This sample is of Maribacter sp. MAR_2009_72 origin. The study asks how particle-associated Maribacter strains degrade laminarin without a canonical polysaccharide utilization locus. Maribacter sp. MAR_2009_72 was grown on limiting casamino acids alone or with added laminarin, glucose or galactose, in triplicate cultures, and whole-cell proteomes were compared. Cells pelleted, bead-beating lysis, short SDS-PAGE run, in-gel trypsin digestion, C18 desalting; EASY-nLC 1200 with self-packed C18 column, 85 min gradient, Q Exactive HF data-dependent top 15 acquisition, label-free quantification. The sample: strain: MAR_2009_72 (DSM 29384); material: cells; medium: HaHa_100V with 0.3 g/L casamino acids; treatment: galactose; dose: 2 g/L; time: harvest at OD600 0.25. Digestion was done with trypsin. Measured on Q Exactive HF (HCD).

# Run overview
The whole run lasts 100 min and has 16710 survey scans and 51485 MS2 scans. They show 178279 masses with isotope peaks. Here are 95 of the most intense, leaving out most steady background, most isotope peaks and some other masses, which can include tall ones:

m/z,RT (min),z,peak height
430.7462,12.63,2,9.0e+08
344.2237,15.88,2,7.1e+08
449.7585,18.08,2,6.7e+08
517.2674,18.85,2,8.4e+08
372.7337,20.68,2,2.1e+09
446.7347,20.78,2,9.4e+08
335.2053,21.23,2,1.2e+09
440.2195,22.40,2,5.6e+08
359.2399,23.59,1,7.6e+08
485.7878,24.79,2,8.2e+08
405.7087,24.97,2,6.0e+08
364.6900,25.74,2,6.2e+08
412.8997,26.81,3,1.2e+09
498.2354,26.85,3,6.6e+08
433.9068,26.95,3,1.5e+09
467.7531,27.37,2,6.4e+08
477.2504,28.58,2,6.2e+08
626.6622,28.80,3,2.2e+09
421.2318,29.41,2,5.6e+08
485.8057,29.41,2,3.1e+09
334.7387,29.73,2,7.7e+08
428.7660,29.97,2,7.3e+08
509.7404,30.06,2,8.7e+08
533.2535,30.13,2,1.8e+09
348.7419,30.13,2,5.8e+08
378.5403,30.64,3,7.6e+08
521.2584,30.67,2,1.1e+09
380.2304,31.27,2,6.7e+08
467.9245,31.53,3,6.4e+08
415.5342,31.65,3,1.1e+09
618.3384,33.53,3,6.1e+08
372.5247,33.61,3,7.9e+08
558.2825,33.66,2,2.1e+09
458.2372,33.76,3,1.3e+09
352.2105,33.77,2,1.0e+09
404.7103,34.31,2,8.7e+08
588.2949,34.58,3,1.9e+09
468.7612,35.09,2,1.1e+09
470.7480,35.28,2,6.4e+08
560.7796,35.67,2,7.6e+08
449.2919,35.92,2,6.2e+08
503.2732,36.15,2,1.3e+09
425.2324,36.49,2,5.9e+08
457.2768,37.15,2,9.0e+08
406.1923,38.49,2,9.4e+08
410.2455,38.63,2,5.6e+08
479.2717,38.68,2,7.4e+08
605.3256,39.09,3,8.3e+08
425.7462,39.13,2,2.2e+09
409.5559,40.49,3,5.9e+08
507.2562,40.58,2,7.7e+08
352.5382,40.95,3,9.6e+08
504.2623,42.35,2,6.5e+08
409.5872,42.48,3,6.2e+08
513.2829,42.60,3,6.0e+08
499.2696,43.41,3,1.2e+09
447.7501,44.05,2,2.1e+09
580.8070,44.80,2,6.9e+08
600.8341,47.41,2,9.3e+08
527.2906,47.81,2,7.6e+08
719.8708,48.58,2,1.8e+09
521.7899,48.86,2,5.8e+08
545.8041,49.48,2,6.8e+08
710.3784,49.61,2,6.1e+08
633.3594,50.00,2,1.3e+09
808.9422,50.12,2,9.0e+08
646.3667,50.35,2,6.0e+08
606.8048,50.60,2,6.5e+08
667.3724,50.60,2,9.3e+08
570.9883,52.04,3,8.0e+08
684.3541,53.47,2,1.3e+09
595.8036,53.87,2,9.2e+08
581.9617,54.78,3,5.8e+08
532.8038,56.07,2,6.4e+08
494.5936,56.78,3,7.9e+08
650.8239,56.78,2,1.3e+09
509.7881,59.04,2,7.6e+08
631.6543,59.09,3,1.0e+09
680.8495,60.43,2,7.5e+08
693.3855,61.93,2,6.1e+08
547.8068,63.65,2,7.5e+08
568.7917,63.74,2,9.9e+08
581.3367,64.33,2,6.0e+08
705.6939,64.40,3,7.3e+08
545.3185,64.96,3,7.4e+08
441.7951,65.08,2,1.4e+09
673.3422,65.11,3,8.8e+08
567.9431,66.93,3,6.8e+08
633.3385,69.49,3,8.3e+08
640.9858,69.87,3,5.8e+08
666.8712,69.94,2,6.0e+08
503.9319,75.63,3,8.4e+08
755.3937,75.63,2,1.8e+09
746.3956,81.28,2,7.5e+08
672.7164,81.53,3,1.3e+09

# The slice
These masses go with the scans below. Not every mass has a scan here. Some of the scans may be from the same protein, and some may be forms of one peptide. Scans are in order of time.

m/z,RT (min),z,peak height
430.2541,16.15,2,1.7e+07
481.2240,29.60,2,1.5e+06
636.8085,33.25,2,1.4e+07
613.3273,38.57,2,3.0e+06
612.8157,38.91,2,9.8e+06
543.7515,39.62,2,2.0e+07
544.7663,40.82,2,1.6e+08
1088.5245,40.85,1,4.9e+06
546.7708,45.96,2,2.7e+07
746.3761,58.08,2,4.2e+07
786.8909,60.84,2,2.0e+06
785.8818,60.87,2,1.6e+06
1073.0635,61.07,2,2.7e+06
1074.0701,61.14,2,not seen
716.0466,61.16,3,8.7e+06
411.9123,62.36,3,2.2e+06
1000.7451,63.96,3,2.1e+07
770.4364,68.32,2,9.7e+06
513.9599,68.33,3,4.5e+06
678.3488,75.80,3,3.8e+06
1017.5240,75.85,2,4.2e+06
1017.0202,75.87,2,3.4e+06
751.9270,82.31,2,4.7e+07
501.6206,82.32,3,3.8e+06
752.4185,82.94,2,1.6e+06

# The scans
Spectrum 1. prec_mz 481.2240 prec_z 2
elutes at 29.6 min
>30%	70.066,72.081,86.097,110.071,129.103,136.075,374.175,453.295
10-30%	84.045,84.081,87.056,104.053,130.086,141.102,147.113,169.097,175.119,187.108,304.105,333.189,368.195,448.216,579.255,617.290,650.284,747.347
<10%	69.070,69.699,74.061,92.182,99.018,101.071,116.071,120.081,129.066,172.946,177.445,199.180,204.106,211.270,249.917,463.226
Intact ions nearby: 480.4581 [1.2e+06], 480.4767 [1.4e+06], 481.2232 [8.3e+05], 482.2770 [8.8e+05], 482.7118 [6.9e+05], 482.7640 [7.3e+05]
Assignments: 175.12: y1 +R; 333.19: y3 +GT; 448.22: y4 +N(deam); 579.26: y5 +M; 650.28: y6 +A; 747.35: y7 +P; 374.18: y7(2+); 187.11: a2; 70.07: imm P; 72.08: imm V; 74.06: imm T; 104.05: imm M
Peptide matches:
  DVPAMN(deam)GTR, 0.99

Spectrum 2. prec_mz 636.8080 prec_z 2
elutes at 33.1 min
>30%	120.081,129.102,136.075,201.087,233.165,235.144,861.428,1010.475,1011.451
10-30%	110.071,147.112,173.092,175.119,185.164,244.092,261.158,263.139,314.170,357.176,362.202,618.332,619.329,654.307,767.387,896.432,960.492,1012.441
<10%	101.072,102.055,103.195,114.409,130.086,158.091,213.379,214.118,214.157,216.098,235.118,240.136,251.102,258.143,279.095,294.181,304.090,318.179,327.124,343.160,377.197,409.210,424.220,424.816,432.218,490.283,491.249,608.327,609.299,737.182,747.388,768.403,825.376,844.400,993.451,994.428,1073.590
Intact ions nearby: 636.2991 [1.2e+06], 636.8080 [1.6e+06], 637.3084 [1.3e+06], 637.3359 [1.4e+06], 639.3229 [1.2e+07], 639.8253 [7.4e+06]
Assignments: 147.11: y1 +K; 362.20: y3 +SQ; 654.31: y5 +YE; 767.39: y6 +L; 896.43: y7 +E; 1010.48: y8 +N; 263.14: b2 +YV; 129.10: y1-H2O; 130.09: y1-NH3; 258.14: y2-NH3; 993.45: y8-NH3; 235.14: a2; 343.16: internal VNE; 357.18: internal NEL; 101.07: imm Q; 102.06: imm E; 136.08: imm Y
Peptide matches:
  YVNELYESQK, 0.99
Protein: Uncharacterized hydrophobic domain-containing protein (SAMN05192540_0441, A0A1H4JMV7, Maribacter dokdonensis)

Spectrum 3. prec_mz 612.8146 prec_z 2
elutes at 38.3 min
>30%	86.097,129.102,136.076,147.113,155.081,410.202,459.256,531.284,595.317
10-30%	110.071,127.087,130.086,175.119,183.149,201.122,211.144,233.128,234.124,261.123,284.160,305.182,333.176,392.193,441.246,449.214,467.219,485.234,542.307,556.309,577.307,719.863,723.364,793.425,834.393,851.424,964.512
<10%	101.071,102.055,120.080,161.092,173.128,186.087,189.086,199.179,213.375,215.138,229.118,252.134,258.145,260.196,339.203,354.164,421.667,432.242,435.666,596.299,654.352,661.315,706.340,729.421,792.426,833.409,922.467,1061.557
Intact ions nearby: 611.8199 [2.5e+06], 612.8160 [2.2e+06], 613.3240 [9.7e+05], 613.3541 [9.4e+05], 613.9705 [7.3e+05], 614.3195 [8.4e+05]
Assignments: 147.11: y1 +K; 333.18: y3 +GE; 432.24: y4 +V; 723.36: y6 +QY; 851.42: y7 +Q; 964.51: y8 +I; 1061.56: y9 +P; 531.28: y9(2+); 261.12: b2 +YP; 129.10: y1-H2O; 130.09: y1-NH3; 258.15: y2-H2O; 706.34: y6-NH3; 833.41: y7-H2O; 834.39: y7-NH3; 485.23: b4-NH3; 233.13: a2; 183.15: internal PI-CO; 211.14: internal PI; 339.20: internal PIQ; 86.10: imm L/I; 101.07: imm Q; 102.06: imm E; 136.08: imm Y
Peptide matches:
  YPIQQYVGEK, 0.99
Protein: Alpha-glucosidase (SAMN05192545_0622, A0ABY0U3T5, Maribacter dokdonensis)

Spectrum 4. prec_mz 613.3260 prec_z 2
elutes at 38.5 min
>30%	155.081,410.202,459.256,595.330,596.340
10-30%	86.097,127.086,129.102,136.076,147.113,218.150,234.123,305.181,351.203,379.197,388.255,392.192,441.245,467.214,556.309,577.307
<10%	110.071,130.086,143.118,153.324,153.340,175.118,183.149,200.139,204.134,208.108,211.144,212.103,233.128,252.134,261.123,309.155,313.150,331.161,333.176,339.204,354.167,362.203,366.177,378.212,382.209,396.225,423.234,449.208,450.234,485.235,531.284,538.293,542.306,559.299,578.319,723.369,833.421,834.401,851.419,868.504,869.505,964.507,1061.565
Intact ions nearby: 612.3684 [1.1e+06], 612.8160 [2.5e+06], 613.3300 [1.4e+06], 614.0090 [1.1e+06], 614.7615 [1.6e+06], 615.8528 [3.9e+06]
Assignments: 147.11: y1 +K; 333.18: y3 +GE; 723.37: y6 +QYV; 851.42: y7 +Q; 964.51: y8 +I; 1061.57: y9 +P; 531.28: y9(2+); 261.12: b2 +YP; 129.10: y1-H2O; 130.09: y1-NH3; 833.42: y7-H2O; 834.40: y7-NH3; 485.24: b4-NH3; 233.13: a2; 86.10: imm L/I; 136.08: imm Y
Peptide matches:
  YPIQQYVGEK selected as M+1, 0.85
Protein: Alpha-glucosidase (SAMN05192545_0622, A0ABY0U3T5, Maribacter dokdonensis)

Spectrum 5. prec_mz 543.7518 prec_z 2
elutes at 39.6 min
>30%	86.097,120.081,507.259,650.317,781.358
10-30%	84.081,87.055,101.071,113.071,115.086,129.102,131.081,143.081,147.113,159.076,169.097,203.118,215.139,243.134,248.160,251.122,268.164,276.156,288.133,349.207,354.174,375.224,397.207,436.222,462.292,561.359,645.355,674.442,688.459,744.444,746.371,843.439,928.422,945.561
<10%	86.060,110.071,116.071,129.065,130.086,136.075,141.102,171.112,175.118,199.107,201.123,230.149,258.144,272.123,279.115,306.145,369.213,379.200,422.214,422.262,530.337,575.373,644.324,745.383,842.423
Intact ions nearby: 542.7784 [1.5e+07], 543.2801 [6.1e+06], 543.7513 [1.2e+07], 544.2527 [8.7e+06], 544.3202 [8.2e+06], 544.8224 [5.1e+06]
Assignments: no ion series assigned
Peptide matches: unidentified

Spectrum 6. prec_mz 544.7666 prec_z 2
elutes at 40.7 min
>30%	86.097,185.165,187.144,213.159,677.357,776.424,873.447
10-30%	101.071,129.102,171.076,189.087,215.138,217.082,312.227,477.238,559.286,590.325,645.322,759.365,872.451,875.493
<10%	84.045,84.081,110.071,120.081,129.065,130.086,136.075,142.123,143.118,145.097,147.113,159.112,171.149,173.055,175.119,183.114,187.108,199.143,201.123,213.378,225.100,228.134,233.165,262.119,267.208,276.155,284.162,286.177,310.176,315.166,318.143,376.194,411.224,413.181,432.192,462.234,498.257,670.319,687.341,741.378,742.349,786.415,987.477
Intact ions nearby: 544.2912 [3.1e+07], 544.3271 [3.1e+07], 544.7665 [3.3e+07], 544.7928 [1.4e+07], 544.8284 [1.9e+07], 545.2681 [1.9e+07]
Assignments: 147.11: y1 +K; 310.18: y2 +Y; 411.22: y3 +T; 498.26: y4 +S; 645.32: y5 +F; 759.37: y6 +N; 872.45: y7 +I; 987.48: y8 +D; 217.08: b2 +TD; 129.10: y1-H2O; 130.09: y1-NH3; 189.09: a2; 462.23: internal INFS; 84.08: imm K-NH3; 86.10: imm L/I; 120.08: imm F; 136.08: imm Y
Peptide matches:
  TDINFSTYK, 0.99
Likely interfering peptide: VLVVSITSNR (2+), giving 175.12: y1; 213.16: b2; 312.23: b3; 376.19: y3; 477.24: y4; 590.33: y5; 677.36: y6; 776.42: y7; 875.49: y8

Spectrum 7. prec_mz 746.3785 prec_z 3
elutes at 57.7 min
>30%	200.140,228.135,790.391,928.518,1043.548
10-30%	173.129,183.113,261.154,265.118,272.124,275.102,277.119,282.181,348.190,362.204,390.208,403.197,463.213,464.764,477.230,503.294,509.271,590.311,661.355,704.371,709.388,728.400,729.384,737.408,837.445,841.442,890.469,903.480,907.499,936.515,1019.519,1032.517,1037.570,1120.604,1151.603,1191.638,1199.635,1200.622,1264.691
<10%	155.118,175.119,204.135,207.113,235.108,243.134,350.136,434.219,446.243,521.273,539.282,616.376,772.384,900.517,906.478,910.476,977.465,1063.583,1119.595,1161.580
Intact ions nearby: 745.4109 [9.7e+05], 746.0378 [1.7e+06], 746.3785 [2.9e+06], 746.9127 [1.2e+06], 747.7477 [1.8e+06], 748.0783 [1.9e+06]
Assignments: 204.14: y2 +GK; 362.20: y4 +GT; 477.23: y5 +D; 590.31: y6 +I; 661.36: y7 +A; 790.39: y8 +E; 903.48: y9 +L; 1032.52: y10 +E; 1161.58: y11 +E; 228.14: b2 +NI; 841.44: b8; 772.38: y8-H2O; 539.28: b5-NH3; 910.48: b9-H2O; 200.14: a2
Peptide matches:
  NIAKEEGVSFEELEAIDGTGK selected as M+1, 0.90

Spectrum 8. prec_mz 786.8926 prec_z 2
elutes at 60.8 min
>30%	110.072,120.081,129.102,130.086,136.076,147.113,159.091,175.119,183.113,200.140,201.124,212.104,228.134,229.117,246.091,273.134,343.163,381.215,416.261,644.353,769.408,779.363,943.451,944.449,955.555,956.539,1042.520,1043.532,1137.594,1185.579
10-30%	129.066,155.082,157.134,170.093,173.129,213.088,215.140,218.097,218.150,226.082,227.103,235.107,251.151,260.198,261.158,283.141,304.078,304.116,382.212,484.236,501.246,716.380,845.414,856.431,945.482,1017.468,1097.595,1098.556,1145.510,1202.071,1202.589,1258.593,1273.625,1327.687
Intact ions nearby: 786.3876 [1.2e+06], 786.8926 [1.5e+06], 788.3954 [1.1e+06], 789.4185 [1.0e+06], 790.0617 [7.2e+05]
Assignments: 147.11: y1 +K; 218.15: y2 +A; 381.22: y3 +Y; 943.45: y8; 1042.52: y9 +V; 229.12: b2 +VE; 343.16: b3 +N; 129.10: y1-H2O; 130.09: y1-NH3; 200.14: y2-H2O; 201.12: a2; 501.25: internal NWVT; 120.08: imm F; 136.08: imm Y; 159.09: imm W; 944.45: y8 M+1; 1043.53: y9 M+1
Peptide matches:
  VENWVTDQFAYAK selected as M+2, 0.90
Protein: Alpha-glucosidase (SAMN05192545_0622, A0ABY0U3T5, Maribacter dokdonensis)

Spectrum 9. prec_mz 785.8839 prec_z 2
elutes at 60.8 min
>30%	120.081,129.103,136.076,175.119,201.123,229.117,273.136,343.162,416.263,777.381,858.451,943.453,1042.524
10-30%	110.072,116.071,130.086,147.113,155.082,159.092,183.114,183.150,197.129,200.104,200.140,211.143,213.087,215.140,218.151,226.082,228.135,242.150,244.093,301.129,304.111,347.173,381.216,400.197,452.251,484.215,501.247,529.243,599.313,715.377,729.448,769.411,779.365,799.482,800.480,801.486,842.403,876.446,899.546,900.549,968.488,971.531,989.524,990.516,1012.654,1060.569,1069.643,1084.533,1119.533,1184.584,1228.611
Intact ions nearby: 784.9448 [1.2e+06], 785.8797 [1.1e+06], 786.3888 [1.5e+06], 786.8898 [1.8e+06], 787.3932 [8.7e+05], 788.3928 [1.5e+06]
Assignments: 147.11: y1 +K; 218.15: y2 +A; 381.22: y3 +Y; 452.25: y4 +A; 599.31: y5 +F; 842.40: y7 +DQ; 943.45: y8 +T; 1042.52: y9 +V; 1228.61: y10 +W; 229.12: b2 +VE; 343.16: b3 +N; 529.24: b4 +W; 129.10: y1-H2O; 130.09: y1-NH3; 200.14: y2-H2O; 201.12: a2; 501.25: a4; 777.38: precursor-NH3(2+); 226.08: internal EN-H2O; 244.09: internal EN; 273.14: internal NW-CO; 301.13: internal NW; 347.17: internal QFA; 400.20: internal NWV; 120.08: imm F; 136.08: imm Y; 159.09: imm W
Peptide matches:
  VENWVTDQFAYAK, 0.99
Protein: Alpha-glucosidase (SAMN05192545_0622, A0ABY0U3T5, Maribacter dokdonensis)

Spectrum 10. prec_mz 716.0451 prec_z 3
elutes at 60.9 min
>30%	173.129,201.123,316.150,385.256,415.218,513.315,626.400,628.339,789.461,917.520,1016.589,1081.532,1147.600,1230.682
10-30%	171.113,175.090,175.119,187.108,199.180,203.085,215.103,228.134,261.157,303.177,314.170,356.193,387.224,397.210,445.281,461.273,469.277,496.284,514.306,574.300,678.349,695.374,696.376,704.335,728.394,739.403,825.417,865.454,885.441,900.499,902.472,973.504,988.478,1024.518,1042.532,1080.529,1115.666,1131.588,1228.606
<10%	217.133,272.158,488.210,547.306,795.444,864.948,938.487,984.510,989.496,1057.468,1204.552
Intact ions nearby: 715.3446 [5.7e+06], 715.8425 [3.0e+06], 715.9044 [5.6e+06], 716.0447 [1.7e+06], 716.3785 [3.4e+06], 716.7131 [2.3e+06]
Assignments: 547.31: y5; 1147.60: y10; 574.30: y10(2+); 228.13: b2 +LN; 356.19: b3 +Q; 469.28: b4 +I; 885.44: b8; 201.12: y2-NH3
Peptide matches:
  LNQISSNQIPFNEISLEAK selected as M+1, 0.70
Protein: Uncharacterized hydrophobic domain-containing protein (SAMN05192540_0441, A0A1H4JMV7, Maribacter dokdonensis), if the peptide is right

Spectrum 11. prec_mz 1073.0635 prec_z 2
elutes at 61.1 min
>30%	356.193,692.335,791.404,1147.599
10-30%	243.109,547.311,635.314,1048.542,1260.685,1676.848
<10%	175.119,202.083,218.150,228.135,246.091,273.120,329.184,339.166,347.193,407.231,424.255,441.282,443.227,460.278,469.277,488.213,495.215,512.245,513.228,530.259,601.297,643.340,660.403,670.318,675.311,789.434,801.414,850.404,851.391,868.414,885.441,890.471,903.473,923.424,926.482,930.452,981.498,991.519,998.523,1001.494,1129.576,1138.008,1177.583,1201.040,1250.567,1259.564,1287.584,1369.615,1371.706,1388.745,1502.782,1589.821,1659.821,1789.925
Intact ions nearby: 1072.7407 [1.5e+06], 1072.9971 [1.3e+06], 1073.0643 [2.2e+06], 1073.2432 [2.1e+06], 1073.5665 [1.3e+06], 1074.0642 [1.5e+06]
Assignments: 218.15: y2 +AK; 347.19: y3 +E; 460.28: y4 +L; 547.31: y5 +S; 789.43: y7 +EI; 903.47: y8 +N; 1147.60: y10 +PF; 1260.69: y11 +I; 1388.75: y12 +Q; 1502.78: y13 +N; 1589.82: y14 +S; 1676.85: y15 +S; 1789.93: y16 +I; 228.14: b2 +LN; 356.19: b3 +Q; 469.28: b4 +I; 643.34: b6 +SS; 885.44: b8 +NQ; 998.52: b9 +I; 329.18: y3-H2O; 1129.58: y10-H2O; 1371.71: y12-NH3; 1659.82: y15-NH3; 339.17: b3-NH3; 868.41: b8-NH3; 981.50: b9-NH3; 441.28: a4; 202.08: internal SN; 243.11: internal NQ; 443.23: internal NQIS; 488.21: internal PFNE; 601.30: internal PFNEI
Peptide matches:
  LNQISSNQIPFNEISLEAK, 0.99
Protein: Uncharacterized hydrophobic domain-containing protein (SAMN05192540_0441, A0A1H4JMV7, Maribacter dokdonensis)

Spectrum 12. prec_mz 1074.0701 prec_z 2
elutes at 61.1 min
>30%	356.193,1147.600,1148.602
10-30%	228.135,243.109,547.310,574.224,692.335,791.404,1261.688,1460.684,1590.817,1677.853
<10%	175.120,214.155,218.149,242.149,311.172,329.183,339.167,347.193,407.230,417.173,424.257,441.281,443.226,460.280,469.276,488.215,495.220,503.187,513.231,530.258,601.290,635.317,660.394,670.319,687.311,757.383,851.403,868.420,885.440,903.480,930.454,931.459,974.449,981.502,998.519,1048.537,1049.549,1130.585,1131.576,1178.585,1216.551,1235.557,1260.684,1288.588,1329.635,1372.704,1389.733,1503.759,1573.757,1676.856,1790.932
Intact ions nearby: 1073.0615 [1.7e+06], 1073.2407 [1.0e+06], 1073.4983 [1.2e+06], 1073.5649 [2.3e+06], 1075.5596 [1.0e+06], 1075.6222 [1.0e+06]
Assignments: 218.15: y2 +AK; 347.19: y3 +E; 460.28: y4 +L; 547.31: y5 +S; 660.39: y6 +I; 1148.60: y10; 1261.69: y11 +I; 1389.73: y12 +Q; 1503.76: y13 +N; 1590.82: y14 +S; 1677.85: y15 +S; 1790.93: y16 +I; 228.14: b2 +LN; 356.19: b3 +Q; 469.28: b4 +I; 757.38: b7 +SSN; 885.44: b8 +Q; 998.52: b9 +I; 329.18: y3-H2O; 1130.59: y10-H2O; 1131.58: y10-NH3; 1372.70: y12-NH3; 1573.76: y14-NH3; 339.17: b3-NH3; 868.42: b8-NH3; 981.50: b9-NH3; 441.28: a4; 214.16: internal QI-CO; 242.15: internal QI; 243.11: internal NQ; 417.17: internal SSNQ; 443.23: internal NQIS
Peptide matches:
  LNQISSNQIPFN(deam)EISLEAK selected as M+1, 0.85
Protein: Uncharacterized hydrophobic domain-containing protein (SAMN05192540_0441, A0A1H4JMV7, Maribacter dokdonensis)

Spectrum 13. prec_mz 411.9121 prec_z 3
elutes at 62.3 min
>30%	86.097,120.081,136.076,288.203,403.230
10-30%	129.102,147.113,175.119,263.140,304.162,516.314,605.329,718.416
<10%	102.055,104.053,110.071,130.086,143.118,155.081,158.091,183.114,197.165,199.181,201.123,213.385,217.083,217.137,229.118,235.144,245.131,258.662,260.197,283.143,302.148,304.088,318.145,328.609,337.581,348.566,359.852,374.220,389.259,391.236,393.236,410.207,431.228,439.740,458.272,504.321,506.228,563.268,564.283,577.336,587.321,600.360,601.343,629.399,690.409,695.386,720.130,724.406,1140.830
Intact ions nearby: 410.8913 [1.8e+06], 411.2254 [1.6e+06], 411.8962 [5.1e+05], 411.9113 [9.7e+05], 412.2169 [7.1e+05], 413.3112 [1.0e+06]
Assignments: 175.12: y1 +R; 288.20: y2 +I; 403.23: y3 +D; 516.31: y4 +L; 258.66: y4(2+); 629.40: y5 +L; 389.26: b3 +KFL; 605.33: b5 +SE; 718.42: b6 +L; 158.09: y1-NH3; 458.27: b4-H2O; 587.32: b5-H2O; 577.34: a5; 183.11: internal LS-H2O; 201.12: internal LS; 217.08: internal SE; 229.12: internal LD; 86.10: imm L/I; 102.06: imm E; 120.08: imm F
Peptide matches:
  KFLSELLDIR, 0.99
Protein: Uncharacterized hydrophobic domain-containing protein (SAMN05192540_0441, A0A1H4JMV7, Maribacter dokdonensis)
Likely interfering peptide: VYFPGYIMIK (3+), giving 147.11: y1; 260.20: y2; 263.14: b2; 391.24: y3; 410.21: b3; 504.32: y4; 564.28: b5; 724.41: y6

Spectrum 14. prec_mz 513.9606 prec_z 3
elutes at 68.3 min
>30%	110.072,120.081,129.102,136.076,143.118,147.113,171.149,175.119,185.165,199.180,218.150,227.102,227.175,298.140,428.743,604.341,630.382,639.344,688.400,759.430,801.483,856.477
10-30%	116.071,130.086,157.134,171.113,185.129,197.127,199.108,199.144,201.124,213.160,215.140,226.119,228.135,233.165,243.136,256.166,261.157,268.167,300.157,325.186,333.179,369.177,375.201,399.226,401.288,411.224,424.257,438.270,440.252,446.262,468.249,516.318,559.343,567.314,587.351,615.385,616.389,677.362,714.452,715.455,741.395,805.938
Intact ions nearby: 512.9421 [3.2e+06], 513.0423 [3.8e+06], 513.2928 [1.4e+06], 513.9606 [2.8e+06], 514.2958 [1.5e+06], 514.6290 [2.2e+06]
Assignments: 147.11: y1 +K; 218.15: y2 +A; 333.18: y3 +D; 446.26: y4 +L; 559.34: y5 +I; 630.38: y6 +A; 759.43: y7 +E; 856.48: y8 +P; 428.74: y8(2+); 199.14: b2 +VV; 256.17: b3 +G; 129.10: y1-H2O; 130.09: y1-NH3; 201.12: y2-NH3; 567.31: b6-H2O; 171.15: a2; 298.14: internal PEA; 300.16: internal GIE; 399.23: internal VGIE; 411.22: internal PEAI
Peptide matches:
  VVGIESVPEAILDAK, 0.99
Likely interfering peptide: IVINKEELEEHVVDLLR (4+), giving 175.12: y1; 213.16: b2; 401.29: y3; 516.32: y4; 615.39: y5; 714.45: y6

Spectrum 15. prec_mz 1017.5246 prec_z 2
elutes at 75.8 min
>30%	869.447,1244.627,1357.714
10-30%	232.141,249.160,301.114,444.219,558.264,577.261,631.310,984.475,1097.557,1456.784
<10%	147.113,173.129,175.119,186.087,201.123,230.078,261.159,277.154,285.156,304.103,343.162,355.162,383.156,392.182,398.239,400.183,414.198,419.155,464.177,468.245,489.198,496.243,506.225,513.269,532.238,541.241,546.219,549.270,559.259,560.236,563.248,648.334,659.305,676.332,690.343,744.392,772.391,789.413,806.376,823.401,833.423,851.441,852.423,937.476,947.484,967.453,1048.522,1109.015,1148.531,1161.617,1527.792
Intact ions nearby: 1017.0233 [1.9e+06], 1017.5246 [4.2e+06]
Assignments: 175.12: y1 +R; 232.14: y2 +G; 444.22: y4 +PD; 558.26: y5 +N; 772.39: y7 +TI; 869.45: y8 +P; 984.48: y9 +D; 1097.56: y10 +I; 1244.63: y11 +F; 1357.71: y12 +I; 1456.78: y13 +V; 277.15: b2 +YL; 392.18: b3 +D; 506.23: b4 +N; 577.26: b5 +A; 676.33: b6 +V; 789.41: b7 +I; 541.24: y5-NH3; 851.44: y8-H2O; 852.42: y8-NH3; 967.45: y9-NH3; 489.20: b4-NH3; 560.24: b5-NH3; 659.31: b6-NH3; 249.16: a2; 549.27: a5; 648.33: a6; 186.09: internal NA; 230.08: internal DN; 261.16: internal IF; 285.16: internal NAV; 301.11: internal DNA; 343.16: internal LDN; 398.24: internal NAVI; 400.18: internal DNAV; 414.20: internal LDNA
Peptide matches:
  YLDNAVIFIDPTINPDGR selected as M+1, 0.99

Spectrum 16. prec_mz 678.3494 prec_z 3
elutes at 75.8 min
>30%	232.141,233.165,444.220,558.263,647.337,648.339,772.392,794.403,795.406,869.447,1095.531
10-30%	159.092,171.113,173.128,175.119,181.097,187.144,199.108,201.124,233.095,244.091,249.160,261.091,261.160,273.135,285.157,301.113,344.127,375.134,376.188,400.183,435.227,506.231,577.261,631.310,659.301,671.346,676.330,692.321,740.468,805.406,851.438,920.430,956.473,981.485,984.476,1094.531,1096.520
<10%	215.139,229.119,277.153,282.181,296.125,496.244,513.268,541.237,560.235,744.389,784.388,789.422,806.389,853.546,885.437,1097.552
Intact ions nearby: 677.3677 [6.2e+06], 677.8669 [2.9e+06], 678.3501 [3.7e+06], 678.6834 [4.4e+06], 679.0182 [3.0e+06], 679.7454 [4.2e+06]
Assignments: 175.12: y1 +R; 232.14: y2 +G; 444.22: y4 +PD; 558.26: y5 +N; 671.35: y6 +I; 772.39: y7 +T; 869.45: y8 +P; 435.23: y8(2+); 984.48: y9 +D; 1097.55: y10 +I; 277.15: b2 +YL; 577.26: b5 +DNA; 676.33: b6 +V; 541.24: y5-NH3; 851.44: y8-H2O; 560.24: b5-NH3; 659.30: b6-NH3; 249.16: a2; 648.34: a6; 171.11: internal AV; 181.10: internal PT-H2O; 187.14: internal TI-CO; 199.11: internal PT; 201.12: internal LD-CO; 215.14: internal TI; 229.12: internal LD; 233.17: internal IF-CO; 261.16: internal IF; 285.16: internal NAV; 301.11: internal DNA; 376.19: internal FID; 400.18: internal DNAV
Peptide matches:
  YLDNAVIFIDPTINPDGR, 0.99

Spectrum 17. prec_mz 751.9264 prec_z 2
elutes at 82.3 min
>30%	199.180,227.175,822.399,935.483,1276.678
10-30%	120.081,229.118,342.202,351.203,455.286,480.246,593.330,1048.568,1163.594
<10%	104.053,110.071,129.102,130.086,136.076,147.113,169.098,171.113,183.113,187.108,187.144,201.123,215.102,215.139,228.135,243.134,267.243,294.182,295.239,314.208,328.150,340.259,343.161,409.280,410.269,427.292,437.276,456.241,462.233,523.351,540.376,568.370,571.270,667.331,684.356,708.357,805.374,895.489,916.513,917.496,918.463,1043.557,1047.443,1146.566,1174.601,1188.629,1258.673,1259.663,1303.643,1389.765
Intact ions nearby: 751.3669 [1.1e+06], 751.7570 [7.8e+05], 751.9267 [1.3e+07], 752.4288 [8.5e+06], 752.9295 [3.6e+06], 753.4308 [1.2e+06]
Assignments: 147.11: y1 +K; 294.18: y2 +F; 351.20: y3 +G; 480.25: y4 +E; 593.33: y5 +I; 708.36: y6 +D; 822.40: y7 +N; 935.48: y8 +L; 1048.57: y9 +L; 1163.59: y10 +D; 1276.68: y11 +L; 1389.77: y12 +I; 227.18: b2 +LI; 340.26: b3 +L; 455.29: b4 +D; 568.37: b5 +L; 129.10: y1-H2O; 130.09: y1-NH3; 462.23: y4-H2O; 805.37: y7-NH3; 918.46: y8-NH3; 1146.57: y10-NH3; 1258.67: y11-H2O; 1259.66: y11-NH3; 437.28: b4-H2O; 199.18: a2; 427.29: a4; 540.38: a5; 201.12: internal LD-CO; 215.14: internal IE-CO; 228.14: internal LN; 229.12: internal LD; 243.13: internal IE; 342.20: internal ILD; 343.16: internal LND; 120.08: imm F
Peptide matches:
  LILDLLNDIEGFK, 0.99

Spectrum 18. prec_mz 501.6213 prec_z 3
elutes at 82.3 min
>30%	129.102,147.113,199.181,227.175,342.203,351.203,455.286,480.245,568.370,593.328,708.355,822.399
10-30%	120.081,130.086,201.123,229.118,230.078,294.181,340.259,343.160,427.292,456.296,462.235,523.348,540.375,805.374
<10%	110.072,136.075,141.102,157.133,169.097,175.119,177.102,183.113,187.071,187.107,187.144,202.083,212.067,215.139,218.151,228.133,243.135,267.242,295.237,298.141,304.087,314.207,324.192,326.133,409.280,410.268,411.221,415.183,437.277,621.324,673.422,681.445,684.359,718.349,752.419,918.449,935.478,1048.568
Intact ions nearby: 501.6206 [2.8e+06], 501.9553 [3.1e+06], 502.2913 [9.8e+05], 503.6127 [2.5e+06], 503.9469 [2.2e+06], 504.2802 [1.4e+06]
Same neutral mass as scan 17, at another charge and at about the same time. Recurring here: that scan's y2, y3, y4, y5, y6, y7, y8 and y9.
Assignments: 147.11: y1 +K; 294.18: y2 +F; 351.20: y3 +G; 480.25: y4 +E; 593.33: y5 +I; 708.36: y6 +D; 822.40: y7 +N; 935.48: y8 +L; 1048.57: y9 +L; 227.18: b2 +LI; 340.26: b3 +L; 455.29: b4 +D; 568.37: b5 +L; 129.10: y1-H2O; 130.09: y1-NH3; 462.24: y4-H2O; 805.37: y7-NH3; 918.45: y8-NH3; 437.28: b4-H2O; 199.18: a2; 427.29: a4; 540.38: a5; 187.07: internal EG; 201.12: internal LD-CO; 202.08: internal ND-CO; 215.14: internal IE-CO; 228.13: internal LN; 229.12: internal LD; 230.08: internal ND; 243.14: internal IE; 342.20: internal ILD; 343.16: internal LND; 415.18: internal DIEG; 120.08: imm F
Peptide matches:
  LILDLLNDIEGFK, 0.99

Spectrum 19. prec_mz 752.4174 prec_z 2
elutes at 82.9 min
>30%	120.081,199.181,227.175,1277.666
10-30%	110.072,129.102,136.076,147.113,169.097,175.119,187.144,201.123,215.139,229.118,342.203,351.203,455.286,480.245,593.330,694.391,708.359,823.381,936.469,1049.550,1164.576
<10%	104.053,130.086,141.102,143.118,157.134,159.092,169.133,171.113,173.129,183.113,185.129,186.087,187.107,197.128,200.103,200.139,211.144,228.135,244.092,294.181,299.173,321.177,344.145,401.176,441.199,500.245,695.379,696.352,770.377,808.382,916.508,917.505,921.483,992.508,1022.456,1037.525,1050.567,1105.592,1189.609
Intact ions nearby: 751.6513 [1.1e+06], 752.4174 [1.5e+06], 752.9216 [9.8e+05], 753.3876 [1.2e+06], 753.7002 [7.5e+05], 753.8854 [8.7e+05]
Relative to scan 18, the neutral mass is about 0.98 Da heavier. The peaks in common include scan 18's b2, b4, y1, y2, y3, y4, y5 and y6. Moved by the same mass: scan 18's y7 to 823.38, y8 to 936.47, y9 to 1049.55.
Assignments: 147.11: y1 +K; 294.18: y2 +F; 351.20: y3 +G; 480.25: y4 +E; 593.33: y5 +I; 708.36: y6 +D; 823.38: y7 +N(deam); 936.47: y8 +L; 1049.55: y9 +L; 1164.58: y10 +D; 1277.67: y11 +L; 227.18: b2 +LI; 455.29: b4 +LD; 129.10: y1-H2O; 130.09: y1-NH3; 199.18: a2; 201.12: internal LD-CO; 229.12: internal LD; 342.20: internal ILD; 344.15: internal LN(deam)D; 120.08: imm F
Peptide matches:
  LILDLLN(deam)DIEGFK, 0.99

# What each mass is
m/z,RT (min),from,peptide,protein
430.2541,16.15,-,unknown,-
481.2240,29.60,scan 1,DVPAMN(deam)GTR,-
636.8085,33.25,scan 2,YVNELYESQK,Uncharacterized hydrophobic domain-containing protein (A0A1H4JMV7)
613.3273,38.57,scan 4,YPIQQYVGEK selected as M+1,Alpha-glucosidase (A0ABY0U3T5)
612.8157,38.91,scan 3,YPIQQYVGEK,Alpha-glucosidase (A0ABY0U3T5)
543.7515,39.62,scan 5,unknown,-
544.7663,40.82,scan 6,TDINFSTYK,-
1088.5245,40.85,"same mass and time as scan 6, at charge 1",TDINFSTYK,-
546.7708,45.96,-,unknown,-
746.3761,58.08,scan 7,NIAKEEGVSFEELEAIDGTGK selected as M+1,-
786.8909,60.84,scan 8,VENWVTDQFAYAK selected as M+2,Alpha-glucosidase (A0ABY0U3T5)
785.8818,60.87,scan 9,VENWVTDQFAYAK,Alpha-glucosidase (A0ABY0U3T5)
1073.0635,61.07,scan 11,LNQISSNQIPFNEISLEAK,Uncharacterized hydrophobic domain-containing protein (A0A1H4JMV7)
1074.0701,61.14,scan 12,LNQISSNQIPFN(deam)EISLEAK selected as M+1,Uncharacterized hydrophobic domain-containing protein (A0A1H4JMV7)
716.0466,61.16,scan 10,LNQISSNQIPFNEISLEAK selected as M+1 (uncertain),"Uncharacterized hydrophobic domain-containing protein (A0A1H4JMV7), if the peptide is right"
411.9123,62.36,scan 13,KFLSELLDIR,Uncharacterized hydrophobic domain-containing protein (A0A1H4JMV7)
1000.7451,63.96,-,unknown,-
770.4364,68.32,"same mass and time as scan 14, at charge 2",VVGIESVPEAILDAK,-
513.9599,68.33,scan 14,VVGIESVPEAILDAK,-
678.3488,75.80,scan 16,YLDNAVIFIDPTINPDGR,-
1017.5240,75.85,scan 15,YLDNAVIFIDPTINPDGR selected as M+1,-
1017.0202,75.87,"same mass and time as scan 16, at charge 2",YLDNAVIFIDPTINPDGR,-
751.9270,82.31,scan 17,LILDLLNDIEGFK,-
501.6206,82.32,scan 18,LILDLLNDIEGFK,-
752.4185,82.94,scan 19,LILDLLN(deam)DIEGFK,-

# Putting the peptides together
- Scans 2, 11, 12 and 13: 3 peptides of Uncharacterized hydrophobic domain-containing protein (SAMN05192540_0441, A0A1H4JMV7, Maribacter dokdonensis). These scans cover residues 36-45, 373-382 and 402-420 of its 489 residues. Scan 10 may belong here too.
- Scans 3, 4, 8 and 9: 2 peptides of Alpha-glucosidase (SAMN05192545_0622, A0ABY0U3T5, Maribacter dokdonensis). These scans cover residues 163-175 and 676-685 of its 800 residues.